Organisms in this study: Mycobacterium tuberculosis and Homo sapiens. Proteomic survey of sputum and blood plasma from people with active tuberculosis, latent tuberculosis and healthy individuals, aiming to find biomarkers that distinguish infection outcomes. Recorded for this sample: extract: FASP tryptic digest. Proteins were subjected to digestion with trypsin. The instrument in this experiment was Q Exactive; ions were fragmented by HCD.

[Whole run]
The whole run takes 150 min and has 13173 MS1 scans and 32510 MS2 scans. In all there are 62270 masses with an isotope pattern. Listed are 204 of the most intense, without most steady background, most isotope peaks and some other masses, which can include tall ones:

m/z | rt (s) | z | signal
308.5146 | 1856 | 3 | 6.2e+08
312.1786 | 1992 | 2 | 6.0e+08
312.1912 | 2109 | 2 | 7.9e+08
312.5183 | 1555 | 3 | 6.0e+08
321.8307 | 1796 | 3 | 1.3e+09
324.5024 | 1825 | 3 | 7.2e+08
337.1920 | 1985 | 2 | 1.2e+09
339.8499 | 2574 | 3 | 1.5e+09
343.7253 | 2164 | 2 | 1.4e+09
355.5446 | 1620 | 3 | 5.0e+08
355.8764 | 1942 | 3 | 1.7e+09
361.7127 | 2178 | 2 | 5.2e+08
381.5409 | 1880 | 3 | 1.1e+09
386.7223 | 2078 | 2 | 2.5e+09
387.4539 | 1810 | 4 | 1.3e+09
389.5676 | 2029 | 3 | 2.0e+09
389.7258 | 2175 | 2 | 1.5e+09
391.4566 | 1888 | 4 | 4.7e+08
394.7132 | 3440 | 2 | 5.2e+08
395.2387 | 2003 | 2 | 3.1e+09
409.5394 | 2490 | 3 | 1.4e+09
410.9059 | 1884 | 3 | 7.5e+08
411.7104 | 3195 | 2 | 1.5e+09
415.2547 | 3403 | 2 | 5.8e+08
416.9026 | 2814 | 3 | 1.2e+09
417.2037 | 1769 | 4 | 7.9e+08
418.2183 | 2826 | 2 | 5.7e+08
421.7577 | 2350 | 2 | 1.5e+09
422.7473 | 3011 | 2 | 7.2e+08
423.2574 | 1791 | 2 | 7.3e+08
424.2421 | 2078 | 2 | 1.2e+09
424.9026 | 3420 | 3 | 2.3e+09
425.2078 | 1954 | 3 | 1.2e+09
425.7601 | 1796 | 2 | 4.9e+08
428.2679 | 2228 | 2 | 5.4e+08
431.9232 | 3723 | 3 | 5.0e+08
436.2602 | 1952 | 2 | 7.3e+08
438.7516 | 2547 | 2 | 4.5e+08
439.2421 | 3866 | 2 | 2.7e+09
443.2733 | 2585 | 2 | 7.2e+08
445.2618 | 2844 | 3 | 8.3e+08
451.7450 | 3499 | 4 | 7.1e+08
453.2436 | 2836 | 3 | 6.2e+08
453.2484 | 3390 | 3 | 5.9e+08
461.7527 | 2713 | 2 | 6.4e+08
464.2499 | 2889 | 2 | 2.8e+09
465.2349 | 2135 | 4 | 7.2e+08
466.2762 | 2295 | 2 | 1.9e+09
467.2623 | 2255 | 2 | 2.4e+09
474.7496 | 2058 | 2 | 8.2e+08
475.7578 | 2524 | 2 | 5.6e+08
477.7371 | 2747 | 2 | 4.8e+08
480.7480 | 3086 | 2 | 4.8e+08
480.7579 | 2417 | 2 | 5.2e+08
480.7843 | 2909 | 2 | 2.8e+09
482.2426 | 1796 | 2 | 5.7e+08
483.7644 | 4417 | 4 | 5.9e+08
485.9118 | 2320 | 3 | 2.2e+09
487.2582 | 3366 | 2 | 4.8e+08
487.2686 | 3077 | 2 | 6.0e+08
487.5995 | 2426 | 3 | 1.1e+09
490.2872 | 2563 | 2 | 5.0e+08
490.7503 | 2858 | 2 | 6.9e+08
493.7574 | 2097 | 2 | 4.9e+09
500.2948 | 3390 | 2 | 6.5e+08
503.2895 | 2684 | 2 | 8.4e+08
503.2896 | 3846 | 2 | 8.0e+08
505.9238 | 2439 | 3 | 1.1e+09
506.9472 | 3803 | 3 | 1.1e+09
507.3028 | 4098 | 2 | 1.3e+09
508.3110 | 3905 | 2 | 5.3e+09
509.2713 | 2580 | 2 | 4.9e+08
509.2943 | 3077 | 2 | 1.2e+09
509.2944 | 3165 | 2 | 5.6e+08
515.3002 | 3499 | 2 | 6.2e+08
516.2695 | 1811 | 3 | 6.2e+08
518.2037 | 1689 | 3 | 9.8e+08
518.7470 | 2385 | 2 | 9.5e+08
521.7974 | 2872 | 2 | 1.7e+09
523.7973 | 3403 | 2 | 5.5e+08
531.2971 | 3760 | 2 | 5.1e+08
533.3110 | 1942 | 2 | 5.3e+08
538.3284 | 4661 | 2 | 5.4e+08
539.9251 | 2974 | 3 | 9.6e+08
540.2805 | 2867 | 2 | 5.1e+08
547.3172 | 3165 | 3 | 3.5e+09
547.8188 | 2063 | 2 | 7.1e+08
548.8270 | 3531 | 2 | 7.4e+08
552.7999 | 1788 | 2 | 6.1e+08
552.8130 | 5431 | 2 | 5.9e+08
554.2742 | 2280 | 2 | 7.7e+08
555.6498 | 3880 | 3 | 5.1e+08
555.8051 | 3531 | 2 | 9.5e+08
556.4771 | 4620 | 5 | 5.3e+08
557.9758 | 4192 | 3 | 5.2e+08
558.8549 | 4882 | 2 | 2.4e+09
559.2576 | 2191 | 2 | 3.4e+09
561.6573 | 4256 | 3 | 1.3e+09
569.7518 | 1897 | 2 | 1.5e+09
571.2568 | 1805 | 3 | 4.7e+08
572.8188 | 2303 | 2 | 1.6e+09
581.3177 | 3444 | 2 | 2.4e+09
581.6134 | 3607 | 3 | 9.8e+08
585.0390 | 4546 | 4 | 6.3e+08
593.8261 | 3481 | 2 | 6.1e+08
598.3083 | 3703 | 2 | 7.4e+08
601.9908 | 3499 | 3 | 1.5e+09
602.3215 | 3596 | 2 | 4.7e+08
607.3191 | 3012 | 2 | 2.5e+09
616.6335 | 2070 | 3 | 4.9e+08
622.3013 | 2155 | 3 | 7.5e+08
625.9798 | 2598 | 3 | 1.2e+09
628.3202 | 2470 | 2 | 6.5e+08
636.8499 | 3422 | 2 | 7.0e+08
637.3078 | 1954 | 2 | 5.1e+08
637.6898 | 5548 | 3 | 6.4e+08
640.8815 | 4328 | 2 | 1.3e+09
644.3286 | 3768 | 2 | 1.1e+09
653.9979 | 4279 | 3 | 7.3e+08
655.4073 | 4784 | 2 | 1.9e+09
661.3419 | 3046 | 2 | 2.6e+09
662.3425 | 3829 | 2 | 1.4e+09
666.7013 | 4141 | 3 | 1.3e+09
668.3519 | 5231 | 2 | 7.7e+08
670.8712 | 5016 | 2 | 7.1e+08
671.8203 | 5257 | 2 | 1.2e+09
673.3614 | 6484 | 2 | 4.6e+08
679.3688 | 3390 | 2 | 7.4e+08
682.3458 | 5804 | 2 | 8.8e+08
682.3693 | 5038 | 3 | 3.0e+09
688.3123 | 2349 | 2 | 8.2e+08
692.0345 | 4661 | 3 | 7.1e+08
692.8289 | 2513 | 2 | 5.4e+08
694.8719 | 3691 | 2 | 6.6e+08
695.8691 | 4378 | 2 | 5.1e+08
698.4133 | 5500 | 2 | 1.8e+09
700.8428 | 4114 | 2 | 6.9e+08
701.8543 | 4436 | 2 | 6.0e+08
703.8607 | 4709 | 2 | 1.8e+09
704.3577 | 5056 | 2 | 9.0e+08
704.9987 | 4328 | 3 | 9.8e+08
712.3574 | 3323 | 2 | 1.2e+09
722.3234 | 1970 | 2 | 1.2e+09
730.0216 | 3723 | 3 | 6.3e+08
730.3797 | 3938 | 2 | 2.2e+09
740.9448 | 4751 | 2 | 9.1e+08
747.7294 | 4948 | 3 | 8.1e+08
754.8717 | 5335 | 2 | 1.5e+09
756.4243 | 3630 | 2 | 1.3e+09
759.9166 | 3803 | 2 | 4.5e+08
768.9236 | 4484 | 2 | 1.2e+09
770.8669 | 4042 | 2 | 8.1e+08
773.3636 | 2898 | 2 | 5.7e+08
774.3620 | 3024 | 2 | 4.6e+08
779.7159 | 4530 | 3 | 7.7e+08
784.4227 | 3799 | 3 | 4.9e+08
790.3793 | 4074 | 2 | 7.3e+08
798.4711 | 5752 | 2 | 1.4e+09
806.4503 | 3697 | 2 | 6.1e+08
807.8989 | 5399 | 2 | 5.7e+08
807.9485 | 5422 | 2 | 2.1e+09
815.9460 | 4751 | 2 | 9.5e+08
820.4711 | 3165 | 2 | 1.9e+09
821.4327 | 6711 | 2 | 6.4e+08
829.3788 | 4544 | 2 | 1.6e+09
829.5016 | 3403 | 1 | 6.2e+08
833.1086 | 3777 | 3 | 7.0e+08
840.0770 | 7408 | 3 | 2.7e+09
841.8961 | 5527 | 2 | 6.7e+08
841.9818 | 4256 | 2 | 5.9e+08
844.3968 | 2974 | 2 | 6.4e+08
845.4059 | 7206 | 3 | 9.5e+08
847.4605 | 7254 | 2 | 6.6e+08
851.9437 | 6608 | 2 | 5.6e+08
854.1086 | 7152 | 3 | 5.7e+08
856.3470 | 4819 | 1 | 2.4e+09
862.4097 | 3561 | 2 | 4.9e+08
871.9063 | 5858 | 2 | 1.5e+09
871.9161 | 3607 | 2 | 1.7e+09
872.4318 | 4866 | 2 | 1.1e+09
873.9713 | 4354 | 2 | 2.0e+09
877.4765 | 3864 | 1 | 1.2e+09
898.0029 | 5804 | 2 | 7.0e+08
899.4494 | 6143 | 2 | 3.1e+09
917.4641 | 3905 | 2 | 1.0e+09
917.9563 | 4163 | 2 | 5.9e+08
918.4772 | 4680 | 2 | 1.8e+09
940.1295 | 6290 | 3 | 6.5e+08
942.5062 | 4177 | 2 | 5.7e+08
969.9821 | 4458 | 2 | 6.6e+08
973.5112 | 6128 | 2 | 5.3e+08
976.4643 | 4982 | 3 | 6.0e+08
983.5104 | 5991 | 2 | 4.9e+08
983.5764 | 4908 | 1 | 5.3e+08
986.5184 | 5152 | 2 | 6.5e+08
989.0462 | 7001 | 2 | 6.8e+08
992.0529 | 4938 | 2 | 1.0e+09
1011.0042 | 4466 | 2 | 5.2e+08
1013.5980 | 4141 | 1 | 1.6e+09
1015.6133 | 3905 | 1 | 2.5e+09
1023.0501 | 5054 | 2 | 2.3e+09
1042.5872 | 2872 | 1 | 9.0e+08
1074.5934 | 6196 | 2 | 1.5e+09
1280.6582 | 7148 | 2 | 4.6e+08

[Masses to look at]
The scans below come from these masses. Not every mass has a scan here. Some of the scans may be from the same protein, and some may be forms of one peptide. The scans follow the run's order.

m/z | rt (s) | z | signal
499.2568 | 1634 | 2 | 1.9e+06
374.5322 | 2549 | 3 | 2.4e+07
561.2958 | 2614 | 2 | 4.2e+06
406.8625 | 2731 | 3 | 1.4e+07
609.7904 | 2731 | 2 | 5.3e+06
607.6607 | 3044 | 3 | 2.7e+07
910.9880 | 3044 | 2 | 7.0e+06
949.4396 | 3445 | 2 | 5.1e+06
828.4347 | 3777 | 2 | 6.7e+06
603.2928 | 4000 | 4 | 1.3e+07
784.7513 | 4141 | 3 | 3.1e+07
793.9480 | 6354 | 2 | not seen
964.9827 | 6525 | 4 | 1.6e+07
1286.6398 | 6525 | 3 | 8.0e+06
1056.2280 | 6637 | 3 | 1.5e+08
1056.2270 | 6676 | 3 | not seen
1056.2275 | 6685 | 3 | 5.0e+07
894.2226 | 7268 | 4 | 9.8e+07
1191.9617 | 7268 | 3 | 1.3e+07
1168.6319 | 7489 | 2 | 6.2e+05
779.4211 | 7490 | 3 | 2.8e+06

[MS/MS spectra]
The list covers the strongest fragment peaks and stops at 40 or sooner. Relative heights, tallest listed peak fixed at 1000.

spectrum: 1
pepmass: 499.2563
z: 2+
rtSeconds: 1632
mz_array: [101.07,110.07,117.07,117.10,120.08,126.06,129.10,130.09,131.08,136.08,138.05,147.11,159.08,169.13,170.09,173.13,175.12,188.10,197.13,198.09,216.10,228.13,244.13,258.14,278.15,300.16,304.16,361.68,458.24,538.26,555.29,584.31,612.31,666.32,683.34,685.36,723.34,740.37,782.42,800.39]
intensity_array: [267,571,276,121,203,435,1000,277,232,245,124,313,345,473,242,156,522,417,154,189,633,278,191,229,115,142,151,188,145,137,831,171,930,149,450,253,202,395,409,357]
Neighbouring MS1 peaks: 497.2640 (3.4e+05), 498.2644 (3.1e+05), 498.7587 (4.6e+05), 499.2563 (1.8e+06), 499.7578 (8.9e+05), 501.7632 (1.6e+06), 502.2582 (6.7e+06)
Ion assignments:
mz,ion
101.07,immonium Q
131.08,a2
159.08,b2
175.12,y1
258.14,b3
278.15,y4^2
361.68,y6-H2O^2
458.24,y3
538.26,y4-NH3
555.29,y4
612.31,y5
723.34,y6-NH3
740.37,y6
Proposed peptide: SAVQGPPE(cam)R
How sure: favoured
Next best: none found
From: Immunoglobulin heavy constant alpha 1 (IGHA1, P01876) (or a close relative), if the peptide is right

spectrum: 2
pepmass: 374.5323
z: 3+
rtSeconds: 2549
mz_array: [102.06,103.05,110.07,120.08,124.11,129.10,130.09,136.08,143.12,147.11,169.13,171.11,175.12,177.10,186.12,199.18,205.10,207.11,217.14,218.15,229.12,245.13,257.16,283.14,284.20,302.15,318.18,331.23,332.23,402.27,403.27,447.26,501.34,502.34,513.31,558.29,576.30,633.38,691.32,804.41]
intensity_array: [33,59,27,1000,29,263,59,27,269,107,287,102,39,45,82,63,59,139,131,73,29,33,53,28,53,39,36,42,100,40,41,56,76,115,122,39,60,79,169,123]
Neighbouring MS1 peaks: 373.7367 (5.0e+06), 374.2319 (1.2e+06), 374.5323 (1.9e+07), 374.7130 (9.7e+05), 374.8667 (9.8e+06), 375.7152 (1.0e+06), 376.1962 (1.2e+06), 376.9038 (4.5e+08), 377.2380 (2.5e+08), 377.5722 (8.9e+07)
Ion assignments:
mz,ion
102.06,immonium E
120.08,immonium F
129.10,y1-H2O
130.09,y1-NH3
143.12,int(GL-CO)
147.11,y1
171.11,int(GL)
177.10,a2
186.12,int(GK)
205.10,b2
229.12,int(LD)
284.20,int(GLL)
318.18,b3
332.23,y3
447.26,y4
558.29,y5-H2O
576.30,y5
691.32,y6
804.41,y7
Proposed peptide: FGLLDEDGKK
How sure: secure
Next best: none found
From: Complement C4-B (C4B, P0C0L5) (or a close relative)

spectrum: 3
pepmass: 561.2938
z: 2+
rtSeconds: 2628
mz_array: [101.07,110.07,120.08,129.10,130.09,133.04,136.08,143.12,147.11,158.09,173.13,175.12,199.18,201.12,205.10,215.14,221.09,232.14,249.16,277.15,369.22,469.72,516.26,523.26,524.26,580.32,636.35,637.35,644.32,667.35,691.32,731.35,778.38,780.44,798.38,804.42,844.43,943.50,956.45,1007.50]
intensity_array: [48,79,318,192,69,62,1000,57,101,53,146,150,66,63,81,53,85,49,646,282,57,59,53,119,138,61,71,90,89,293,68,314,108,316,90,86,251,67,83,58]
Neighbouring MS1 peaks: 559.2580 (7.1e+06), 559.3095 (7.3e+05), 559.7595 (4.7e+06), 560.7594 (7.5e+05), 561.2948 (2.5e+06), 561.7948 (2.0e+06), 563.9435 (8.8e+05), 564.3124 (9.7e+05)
Same neutral mass as scan 2, in a different charge state. The peaks in common include that scan's b2, y1, y6 and y7.
Ion assignments:
mz,ion
120.08,immonium F
129.10,y1-H2O
130.09,y1-NH3
147.11,y1
205.10,b2
691.32,y6
804.42,y7
Proposed peptide: FGLLDEDGKK
How sure: probable
Next best: none found
From: Complement C4-B (C4B, P0C0L5) (or a close relative)

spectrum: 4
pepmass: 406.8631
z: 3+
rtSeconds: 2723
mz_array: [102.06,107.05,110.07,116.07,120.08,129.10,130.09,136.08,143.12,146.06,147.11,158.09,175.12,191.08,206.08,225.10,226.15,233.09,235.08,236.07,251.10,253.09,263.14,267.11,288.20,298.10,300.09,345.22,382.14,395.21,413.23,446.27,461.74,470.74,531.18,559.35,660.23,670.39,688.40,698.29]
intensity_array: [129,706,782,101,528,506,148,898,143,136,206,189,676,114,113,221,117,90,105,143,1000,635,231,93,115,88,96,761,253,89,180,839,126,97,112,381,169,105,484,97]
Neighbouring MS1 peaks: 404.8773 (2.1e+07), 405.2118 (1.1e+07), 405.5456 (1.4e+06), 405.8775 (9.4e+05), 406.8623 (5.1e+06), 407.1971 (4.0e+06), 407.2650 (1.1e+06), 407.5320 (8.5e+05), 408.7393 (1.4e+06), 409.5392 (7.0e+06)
Ion assignments:
mz,ion
102.06,immonium E
110.07,immonium H
136.08,immonium Y
158.09,y1-NH3
175.12,y1
225.10,int(DH-CO)
251.10,a2
253.09,int(DH)
267.11,int(HE)
288.20,y2
345.22,y3
382.14,int(DHE)
413.23,y7^2
446.27,y4
461.74,y8-H2O^2
470.74,y8^2
531.18,b4
559.35,y5
660.23,b5
670.39,y6-H2O
688.40,y6
Proposed peptide: DYDHEITGLR
How sure: secure
Next best: none found
From: Pancreatic adenocarcinoma up-regulated factor (ZG16B, Q96DA0)

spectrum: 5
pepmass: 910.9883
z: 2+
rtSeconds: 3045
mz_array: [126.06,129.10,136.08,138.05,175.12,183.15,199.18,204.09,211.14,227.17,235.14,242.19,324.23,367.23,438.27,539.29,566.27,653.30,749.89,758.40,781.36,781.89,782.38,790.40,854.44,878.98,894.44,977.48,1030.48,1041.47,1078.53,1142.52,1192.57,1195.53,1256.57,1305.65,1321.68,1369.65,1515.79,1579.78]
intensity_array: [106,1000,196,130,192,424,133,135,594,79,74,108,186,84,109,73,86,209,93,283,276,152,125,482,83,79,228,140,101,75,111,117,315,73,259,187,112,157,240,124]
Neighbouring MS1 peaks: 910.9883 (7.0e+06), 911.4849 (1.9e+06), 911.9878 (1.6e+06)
Ion assignments:
mz,ion
136.08,immonium Y
175.12,y1
183.15,int(PL-CO)
199.18,int(LL-CO)
211.14,int(PL)
227.17,int(LL)
242.19,b2
324.23,int(PLL)
438.27,int(PLLN)
566.27,y4
653.30,y5
758.40,b13-NH3^2
781.36,y6
781.89,y13-NH3^2
790.40,y13^2
854.44,y14^2
894.44,y7
977.48,y8-CH4SO
1041.47,y8
1078.53,y9-CH4SO
1142.52,y9
1192.57,y10-CH4SO
1256.57,y10
1305.65,y11-CH4SO
1369.65,y11
1515.79,b13-NH3
1579.78,y13
Proposed peptide: LKPLLNTM(ox)IQSNYNR
How sure: secure
Next best: none found
From: Transcobalamin-1 (TCN1, P20061)

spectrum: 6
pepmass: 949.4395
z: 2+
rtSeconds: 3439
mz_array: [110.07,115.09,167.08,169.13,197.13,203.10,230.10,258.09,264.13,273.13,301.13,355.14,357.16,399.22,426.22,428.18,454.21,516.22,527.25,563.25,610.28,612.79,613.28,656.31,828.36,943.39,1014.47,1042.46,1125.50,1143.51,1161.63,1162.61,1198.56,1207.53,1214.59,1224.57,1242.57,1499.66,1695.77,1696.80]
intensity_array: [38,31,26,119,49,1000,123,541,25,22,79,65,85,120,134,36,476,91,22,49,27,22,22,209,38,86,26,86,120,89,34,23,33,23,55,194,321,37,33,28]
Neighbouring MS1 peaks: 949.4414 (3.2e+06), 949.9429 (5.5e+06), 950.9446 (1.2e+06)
Ion assignments:
mz,ion
110.07,immonium H
169.13,int(VP-CO)
197.13,int(VP)
203.10,y2
230.10,int(PC(cam)-CO)
258.09,int(PC(cam))
273.13,a2
301.13,b2
355.14,int(PC(cam)P)
357.16,int(VPC(cam))
399.22,y4
428.18,int(PSQD)
454.21,int(VPC(cam)P)
516.22,b4
527.25,int(PSQDV)
563.25,b10-H2O^2
612.79,b11-H2O^2
613.28,b11-H2O^2 iso1
656.31,y6
828.36,b7
943.39,b8
1014.47,a9
1042.46,b9
1125.50,b10-H2O
1143.51,b10
1214.59,a11
1224.57,b11-H2O
1242.57,b11
1499.66,b13
1695.77,b15
Proposed peptide: HYTNPSQDVTVPC(cam)PVPS
How sure: secure
Next best: none found
From: Immunoglobulin heavy constant alpha 1 (IGHA1, P01876)

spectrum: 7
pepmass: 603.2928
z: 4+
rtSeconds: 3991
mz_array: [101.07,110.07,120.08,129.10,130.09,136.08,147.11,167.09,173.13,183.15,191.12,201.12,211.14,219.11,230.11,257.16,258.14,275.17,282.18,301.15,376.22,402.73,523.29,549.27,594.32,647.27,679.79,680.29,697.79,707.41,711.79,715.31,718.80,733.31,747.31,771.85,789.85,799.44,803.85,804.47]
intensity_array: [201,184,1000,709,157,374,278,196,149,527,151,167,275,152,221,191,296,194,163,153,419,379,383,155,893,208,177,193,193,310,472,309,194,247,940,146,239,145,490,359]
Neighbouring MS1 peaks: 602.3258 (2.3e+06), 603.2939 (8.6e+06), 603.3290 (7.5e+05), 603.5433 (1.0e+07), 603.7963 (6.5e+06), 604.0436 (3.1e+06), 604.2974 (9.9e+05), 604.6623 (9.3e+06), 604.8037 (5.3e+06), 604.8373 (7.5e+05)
Ion assignments:
mz,ion
101.07,immonium Q
110.07,immonium H
120.08,immonium F
129.10,y1-H2O
130.09,y1-NH3
147.11,y1
183.15,int(LP-CO)
191.12,int(AF-CO)
211.14,int(LP)
219.11,int(AF)
230.11,int(TQ)
257.16,y2-H2O
258.14,y2-NH3
275.17,y2
282.18,int(ALP)
301.15,b3
376.22,y3
402.73,y7^2
523.29,y4
549.27,b5
594.32,y5
647.27,b11^2
707.41,y6
711.79,b12^2
747.31,b13^2
803.85,b14^2
804.47,y7
Proposed peptide: KGDTFSC(cam)M(ox)VGH(cam)EALPLAFTQK
How sure: favoured
Next best: none found
From: Immunoglobulin heavy constant alpha 1 (IGHA1, P01876), if the peptide is right

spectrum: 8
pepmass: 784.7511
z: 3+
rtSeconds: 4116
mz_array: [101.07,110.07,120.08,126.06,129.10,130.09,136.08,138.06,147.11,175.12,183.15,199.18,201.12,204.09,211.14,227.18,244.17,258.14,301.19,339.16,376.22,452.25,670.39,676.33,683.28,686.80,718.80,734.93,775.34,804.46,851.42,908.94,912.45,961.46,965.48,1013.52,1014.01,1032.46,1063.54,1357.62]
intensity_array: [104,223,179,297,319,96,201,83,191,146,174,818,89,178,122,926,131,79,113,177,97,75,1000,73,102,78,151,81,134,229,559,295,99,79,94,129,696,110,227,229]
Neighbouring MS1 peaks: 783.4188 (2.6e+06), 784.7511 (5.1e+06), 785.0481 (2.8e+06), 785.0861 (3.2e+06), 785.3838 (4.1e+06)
Ion assignments:
mz,ion
110.07,immonium H
120.08,immonium F
129.10,y1-H2O
130.09,y1-NH3
147.11,y1
258.14,y3-NH3
851.42,b8
1013.52,y18^2
Proposed peptide: VPEARPNSM(ox)VVEHPEFLKAGK at M+1
How sure: uncertain
Next best: none found
From: Gelsolin (GSN, P06396), if the peptide is right

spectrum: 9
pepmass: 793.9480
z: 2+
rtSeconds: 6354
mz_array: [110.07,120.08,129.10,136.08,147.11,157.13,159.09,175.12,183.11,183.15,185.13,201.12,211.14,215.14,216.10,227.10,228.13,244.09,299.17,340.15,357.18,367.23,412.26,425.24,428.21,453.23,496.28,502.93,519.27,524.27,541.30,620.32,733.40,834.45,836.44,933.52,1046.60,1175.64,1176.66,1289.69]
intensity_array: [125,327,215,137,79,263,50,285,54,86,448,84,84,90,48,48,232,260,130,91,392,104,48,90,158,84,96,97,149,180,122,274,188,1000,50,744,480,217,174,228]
Ion assignments:
mz,ion
157.13,a2
175.12,y1
183.11,int(VT-H2O)
185.13,b2
201.12,int(VT)
215.14,int(TL)
216.10,int(NE-CO)
228.13,int(LN)
244.09,int(NE)
299.17,int(ALN)
357.18,int(LNE)
412.26,b4
428.21,int(ALNE)
519.27,y4
524.27,b5-NH3
541.30,b5
620.32,y5
733.40,y6
834.45,y7
933.52,y8
1046.60,y9
1175.64,y10
1289.69,y11
Proposed peptide: LALNELVTLTC(cam)LAR
How sure: secure
Next best: none found
From: Immunoglobulin heavy constant alpha 1 (IGHA1, P01876) (or a close relative)

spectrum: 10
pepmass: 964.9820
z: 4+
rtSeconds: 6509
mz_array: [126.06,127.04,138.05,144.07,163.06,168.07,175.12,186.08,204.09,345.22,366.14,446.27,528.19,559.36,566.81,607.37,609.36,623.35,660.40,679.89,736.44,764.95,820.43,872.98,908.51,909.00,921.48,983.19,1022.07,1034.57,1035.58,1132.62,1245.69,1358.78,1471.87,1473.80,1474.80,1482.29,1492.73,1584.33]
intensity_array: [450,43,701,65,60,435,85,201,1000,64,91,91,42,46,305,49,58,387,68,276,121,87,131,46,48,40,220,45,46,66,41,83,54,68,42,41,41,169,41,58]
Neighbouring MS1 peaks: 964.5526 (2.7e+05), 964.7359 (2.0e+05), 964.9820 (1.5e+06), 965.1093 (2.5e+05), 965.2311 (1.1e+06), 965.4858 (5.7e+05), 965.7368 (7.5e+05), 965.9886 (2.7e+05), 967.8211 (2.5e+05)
Ion assignments: none
Proposed peptide: none found

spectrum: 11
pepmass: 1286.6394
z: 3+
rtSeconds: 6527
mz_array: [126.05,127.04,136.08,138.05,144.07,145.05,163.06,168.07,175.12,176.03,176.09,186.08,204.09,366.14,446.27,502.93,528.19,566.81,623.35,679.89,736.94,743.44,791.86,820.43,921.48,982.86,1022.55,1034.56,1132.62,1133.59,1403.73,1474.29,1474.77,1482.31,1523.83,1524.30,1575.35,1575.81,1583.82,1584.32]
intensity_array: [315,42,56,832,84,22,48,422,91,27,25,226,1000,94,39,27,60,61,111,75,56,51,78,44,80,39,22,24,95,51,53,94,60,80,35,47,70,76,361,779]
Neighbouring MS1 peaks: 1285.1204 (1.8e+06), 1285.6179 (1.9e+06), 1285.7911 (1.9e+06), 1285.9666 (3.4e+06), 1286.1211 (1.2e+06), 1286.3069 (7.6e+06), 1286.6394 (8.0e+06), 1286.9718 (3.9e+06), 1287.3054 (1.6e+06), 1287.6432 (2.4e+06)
Ion assignments:
mz,ion
138.05,HexNAc fragment
144.07,HexNAc fragment
168.07,HexNAc-2H2O
175.12,y1
186.08,HexNAc-H2O
204.09,HexNAc
366.14,HexHexNAc
446.27,y4
528.19,Hex2HexNAc
566.81,b10^2
623.35,b11^2
679.89,b12^2
820.43,y7
921.48,y8
1034.56,y9
1132.62,b10
1482.31,Y0^2
1583.82,Y1^2
1584.32,Y1^2 iso1
Proposed peptide: LSLHRPALEDLLLGSEAN(HexNAc2Hex3)LTC(cam)TLTGLR at M+2
How sure: probable
Next best: none found
From: Immunoglobulin heavy constant alpha 1 (IGHA1, P01876) (or a close relative)

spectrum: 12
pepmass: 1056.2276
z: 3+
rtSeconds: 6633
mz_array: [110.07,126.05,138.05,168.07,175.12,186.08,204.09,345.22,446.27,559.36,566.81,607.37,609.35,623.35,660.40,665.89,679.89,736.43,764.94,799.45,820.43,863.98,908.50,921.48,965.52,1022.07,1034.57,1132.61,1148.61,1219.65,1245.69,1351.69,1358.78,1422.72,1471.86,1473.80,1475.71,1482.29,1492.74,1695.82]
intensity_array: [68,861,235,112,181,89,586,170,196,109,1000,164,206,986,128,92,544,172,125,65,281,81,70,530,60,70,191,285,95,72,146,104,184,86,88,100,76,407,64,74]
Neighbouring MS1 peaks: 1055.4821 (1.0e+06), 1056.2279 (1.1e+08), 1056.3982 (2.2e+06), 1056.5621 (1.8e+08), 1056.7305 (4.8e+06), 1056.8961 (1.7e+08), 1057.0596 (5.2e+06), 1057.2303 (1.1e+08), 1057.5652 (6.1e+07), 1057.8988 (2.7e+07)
Ion assignments:
mz,ion
110.07,immonium H
175.12,y1
345.22,y3
446.27,y4
559.36,y5
566.81,b10^2
607.37,b5
623.35,b11^2
660.40,y6
679.89,b12^2
736.43,b13^2
764.94,b14^2
799.45,b15-H2O^2
820.43,y7
863.98,b16-H2O^2
908.50,b17^2
921.48,y8
1034.57,y9
1132.61,b10
1245.69,b11
1351.69,y10
1358.78,b12
1422.72,y11
1471.86,b13
1695.82,y14
Proposed peptide: LSLHRPALEDLLLGSEAN(hexnac)LTC(cam)TLTGLR
How sure: probable
Next best: none found
From: Immunoglobulin heavy constant alpha 1 (IGHA1, P01876) (or a close relative)

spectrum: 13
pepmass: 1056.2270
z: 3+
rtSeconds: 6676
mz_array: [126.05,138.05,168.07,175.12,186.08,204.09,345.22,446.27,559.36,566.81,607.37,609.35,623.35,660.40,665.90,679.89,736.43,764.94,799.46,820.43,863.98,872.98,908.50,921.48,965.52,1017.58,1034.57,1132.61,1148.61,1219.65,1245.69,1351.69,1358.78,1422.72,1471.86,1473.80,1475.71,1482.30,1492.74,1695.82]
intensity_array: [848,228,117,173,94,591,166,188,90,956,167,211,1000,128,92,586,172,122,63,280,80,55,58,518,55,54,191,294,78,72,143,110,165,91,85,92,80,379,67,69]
Same precursor as scan 12. Recurring here: that scan's y5, y6, y7, y8, y9, y10, y11 and y14.
Ion assignments:
mz,ion
175.12,y1
345.22,y3
446.27,y4
559.36,y5
566.81,b10^2
607.37,b5
623.35,b11^2
660.40,y6
679.89,b12^2
736.43,b13^2
764.94,b14^2
799.46,b15-H2O^2
820.43,y7
863.98,b16-H2O^2
872.98,b16^2
908.50,b17^2
921.48,y8
1017.58,b9
1034.57,y9
1132.61,b10
1245.69,b11
1351.69,y10
1358.78,b12
1422.72,y11
1471.86,b13
1695.82,y14
Proposed peptide: LSLHRPALEDLLLGSEAN(hexnac)LTC(cam)TLTGLR
How sure: probable
Next best: none found
From: Immunoglobulin heavy constant alpha 1 (IGHA1, P01876) (or a close relative)

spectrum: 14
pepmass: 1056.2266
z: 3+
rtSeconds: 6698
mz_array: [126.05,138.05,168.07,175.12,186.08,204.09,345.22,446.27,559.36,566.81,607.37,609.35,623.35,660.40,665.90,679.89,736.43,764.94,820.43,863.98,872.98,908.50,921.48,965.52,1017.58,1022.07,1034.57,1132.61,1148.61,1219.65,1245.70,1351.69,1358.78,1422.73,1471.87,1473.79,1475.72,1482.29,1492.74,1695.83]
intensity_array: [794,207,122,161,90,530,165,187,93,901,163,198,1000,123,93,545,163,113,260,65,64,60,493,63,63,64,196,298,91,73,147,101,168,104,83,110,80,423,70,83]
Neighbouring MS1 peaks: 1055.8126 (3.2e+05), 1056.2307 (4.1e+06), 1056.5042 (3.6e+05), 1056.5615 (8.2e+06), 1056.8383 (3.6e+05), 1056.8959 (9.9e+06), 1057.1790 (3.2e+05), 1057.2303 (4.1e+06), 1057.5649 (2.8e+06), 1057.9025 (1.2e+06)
Same precursor as scan 13 and at about the same time. Shared peaks include that scan's y5, y6, y7, y8, y9, y10, y11 and y14.
Ion assignments:
mz,ion
175.12,y1
345.22,y3
446.27,y4
559.36,y5
566.81,b10^2
607.37,b5
623.35,b11^2
660.40,y6
679.89,b12^2
736.43,b13^2
764.94,b14^2
820.43,y7
863.98,b16-H2O^2
872.98,b16^2
908.50,b17^2
921.48,y8
1017.58,b9
1034.57,y9
1132.61,b10
1245.70,b11
1351.69,y10
1358.78,b12
1422.73,y11
1471.87,b13
1695.83,y14
Proposed peptide: LSLHRPALEDLLLGSEAN(hexnac)LTC(cam)TLTGLR
How sure: probable
Next best: none found
From: Immunoglobulin heavy constant alpha 1 (IGHA1, P01876) (or a close relative)

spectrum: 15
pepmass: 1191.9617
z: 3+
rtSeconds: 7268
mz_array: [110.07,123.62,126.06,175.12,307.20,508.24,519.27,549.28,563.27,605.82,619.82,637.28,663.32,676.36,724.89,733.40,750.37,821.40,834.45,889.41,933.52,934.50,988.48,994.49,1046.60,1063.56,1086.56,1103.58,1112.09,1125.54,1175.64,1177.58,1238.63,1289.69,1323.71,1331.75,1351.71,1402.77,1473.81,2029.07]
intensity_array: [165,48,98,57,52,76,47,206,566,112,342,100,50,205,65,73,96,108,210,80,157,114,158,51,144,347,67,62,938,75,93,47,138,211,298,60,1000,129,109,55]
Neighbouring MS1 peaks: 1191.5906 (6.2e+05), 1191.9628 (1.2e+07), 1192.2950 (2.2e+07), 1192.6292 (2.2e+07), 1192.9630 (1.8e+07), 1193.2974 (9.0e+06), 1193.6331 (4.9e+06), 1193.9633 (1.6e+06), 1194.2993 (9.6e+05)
Against scan 9, this peptide measures about 1986.98 Da heavier. Shared peaks include that scan's y1, y4, y6, y7, y8, y9, y10 and y11.
Ion assignments:
mz,ion
110.07,immonium H
175.12,y1
508.24,int(PPPSE)
519.27,y4
563.27,b10^2
619.82,b11^2
637.28,int(PPPSEE)
663.32,b6
676.36,b12^2
724.89,b13^2
733.40,y6
834.45,y7
889.41,b8
933.52,y8
988.48,b9
994.49,b18^2
1046.60,y9
1063.56,y19^2
1086.56,b20^2
1103.58,y20-NH3^2
1112.09,y20^2
1125.54,b10
1175.64,y10
1238.63,b11
1289.69,y11
1323.71,a12
1351.71,b12
1402.77,y12
1473.81,y13
2029.07,y18
Proposed peptide: SGNTFRPEVHLLPPPSEELALNELVTLTC(cam)LAR
How sure: secure
Next best: none found
From: Immunoglobulin heavy constant alpha 1 (IGHA1, P01876) (or a close relative)

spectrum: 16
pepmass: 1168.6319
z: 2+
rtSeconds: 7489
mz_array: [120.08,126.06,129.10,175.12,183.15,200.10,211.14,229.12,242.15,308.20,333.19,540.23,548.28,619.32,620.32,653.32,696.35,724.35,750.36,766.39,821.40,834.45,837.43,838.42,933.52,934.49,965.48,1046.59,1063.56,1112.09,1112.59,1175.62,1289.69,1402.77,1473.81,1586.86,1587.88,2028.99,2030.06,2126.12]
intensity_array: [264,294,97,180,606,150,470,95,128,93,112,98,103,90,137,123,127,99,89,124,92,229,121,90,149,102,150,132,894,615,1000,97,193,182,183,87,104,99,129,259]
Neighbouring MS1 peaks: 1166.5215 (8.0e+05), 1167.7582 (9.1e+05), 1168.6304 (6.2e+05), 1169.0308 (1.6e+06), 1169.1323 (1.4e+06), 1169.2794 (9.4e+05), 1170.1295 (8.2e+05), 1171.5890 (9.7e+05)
Against scan 9, the neutral mass is about 749.37 Da heavier. Shared peaks include that scan's y1, y5, y7, y8, y9 and y11. Shifted by that mass: that scan's b2 to 934.49 (b9 here).
Ion assignments:
mz,ion
175.12,y1
183.15,a2
211.14,b2
308.20,b3
540.23,int(PPSEE)
620.32,y5
653.32,int(PPSEEL)
834.45,y7
933.52,y8
934.49,b9
1046.59,y9
1063.56,y19^2
1112.09,y20^2
1112.59,y20^2 iso1
1289.69,y11
1402.77,y12
1473.81,y13
2126.12,y19
Proposed peptide: LPPPSEELALNELVTLTC(cam)LAR
How sure: secure
Next best: none found
From: Immunoglobulin heavy constant alpha 1 (IGHA1, P01876) (or a close relative)

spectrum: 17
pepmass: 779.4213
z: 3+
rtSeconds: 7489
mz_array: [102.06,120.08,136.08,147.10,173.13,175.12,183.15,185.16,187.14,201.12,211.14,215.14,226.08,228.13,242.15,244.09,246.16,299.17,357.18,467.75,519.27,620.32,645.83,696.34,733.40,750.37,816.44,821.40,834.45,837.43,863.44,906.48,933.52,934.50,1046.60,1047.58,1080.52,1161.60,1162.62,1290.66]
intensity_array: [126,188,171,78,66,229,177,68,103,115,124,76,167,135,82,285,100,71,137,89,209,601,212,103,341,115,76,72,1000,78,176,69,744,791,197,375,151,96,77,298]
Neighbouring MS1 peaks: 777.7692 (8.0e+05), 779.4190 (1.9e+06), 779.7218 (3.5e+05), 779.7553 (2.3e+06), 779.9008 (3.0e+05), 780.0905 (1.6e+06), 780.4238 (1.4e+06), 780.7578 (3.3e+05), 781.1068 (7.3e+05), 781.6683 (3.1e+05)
The same neutral mass as scan 16, at another charge and at about the same time. Shared peaks include that scan's b2, y1, y5, y7, y8 and y9.
Ion assignments:
mz,ion
102.06,immonium E
173.13,int(VT-CO)
175.12,y1
183.15,a2
187.14,int(TL-CO)
201.12,int(VT)
211.14,b2
215.14,int(TL)
226.08,int(NE-H2O)
228.13,int(LN)
244.09,int(NE)
246.16,y2
299.17,int(ALN)
357.18,int(LNE)
519.27,y4
620.32,y5
733.40,y6
750.37,b7
816.44,y7-H2O
834.45,y7
863.44,b8
933.52,y8
1046.60,y9
1047.58,b10
1290.66,b12
Proposed peptide: LPPPSEELALNELVTLTC(cam)LAR
How sure: secure
Next best: none found
From: Immunoglobulin heavy constant alpha 1 (IGHA1, P01876) (or a close relative)

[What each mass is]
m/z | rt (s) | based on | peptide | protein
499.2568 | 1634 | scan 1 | SAVQGPPE(cam)R (uncertain) | IGHA1 (or a close relative), if the peptide is right
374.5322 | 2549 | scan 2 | FGLLDEDGKK | C4B (or a close relative)
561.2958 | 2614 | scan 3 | FGLLDEDGKK | C4B (or a close relative)
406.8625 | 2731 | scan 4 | DYDHEITGLR | ZG16B
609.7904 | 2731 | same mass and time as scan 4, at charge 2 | DYDHEITGLR | ZG16B
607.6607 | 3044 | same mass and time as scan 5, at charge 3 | LKPLLNTM(ox)IQSNYNR | TCN1
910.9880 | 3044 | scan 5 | LKPLLNTM(ox)IQSNYNR | TCN1
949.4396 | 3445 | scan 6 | HYTNPSQDVTVPC(cam)PVPS | IGHA1
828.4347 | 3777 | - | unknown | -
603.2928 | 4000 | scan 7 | KGDTFSC(cam)M(ox)VGH(cam)EALPLAFTQK (uncertain) | IGHA1, if the peptide is right
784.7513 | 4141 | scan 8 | VPEARPNSM(ox)VVEHPEFLKAGK at M+1 (uncertain) | GSN, if the peptide is right
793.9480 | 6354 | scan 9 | LALNELVTLTC(cam)LAR | IGHA1 (or a close relative)
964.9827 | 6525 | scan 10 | unknown | -
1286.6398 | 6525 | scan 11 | LSLHRPALEDLLLGSEAN(HexNAc2Hex3)LTC(cam)TLTGLR at M+2 | IGHA1 (or a close relative)
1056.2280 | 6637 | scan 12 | LSLHRPALEDLLLGSEAN(hexnac)LTC(cam)TLTGLR | IGHA1 (or a close relative)
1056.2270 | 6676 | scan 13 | LSLHRPALEDLLLGSEAN(hexnac)LTC(cam)TLTGLR | IGHA1 (or a close relative)
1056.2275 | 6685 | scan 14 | LSLHRPALEDLLLGSEAN(hexnac)LTC(cam)TLTGLR | IGHA1 (or a close relative)
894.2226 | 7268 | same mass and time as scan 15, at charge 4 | SGNTFRPEVHLLPPPSEELALNELVTLTC(cam)LAR | IGHA1 (or a close relative)
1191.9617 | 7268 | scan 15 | SGNTFRPEVHLLPPPSEELALNELVTLTC(cam)LAR | IGHA1 (or a close relative)
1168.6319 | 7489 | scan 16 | LPPPSEELALNELVTLTC(cam)LAR | IGHA1 (or a close relative)
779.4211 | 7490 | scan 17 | LPPPSEELALNELVTLTC(cam)LAR | IGHA1 (or a close relative)

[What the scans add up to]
- Scans 6, 9, 11, 12, 13, 14, 15, 16 and 17: 5 peptides of Immunoglobulin heavy constant alpha 1 (IGHA1, P01876). These scans cover residues 89-105, 127-153 and 222-253 of its 398 residues. 4 of the peptides could also come from a close relative. Scans 1 and 7 may belong here too.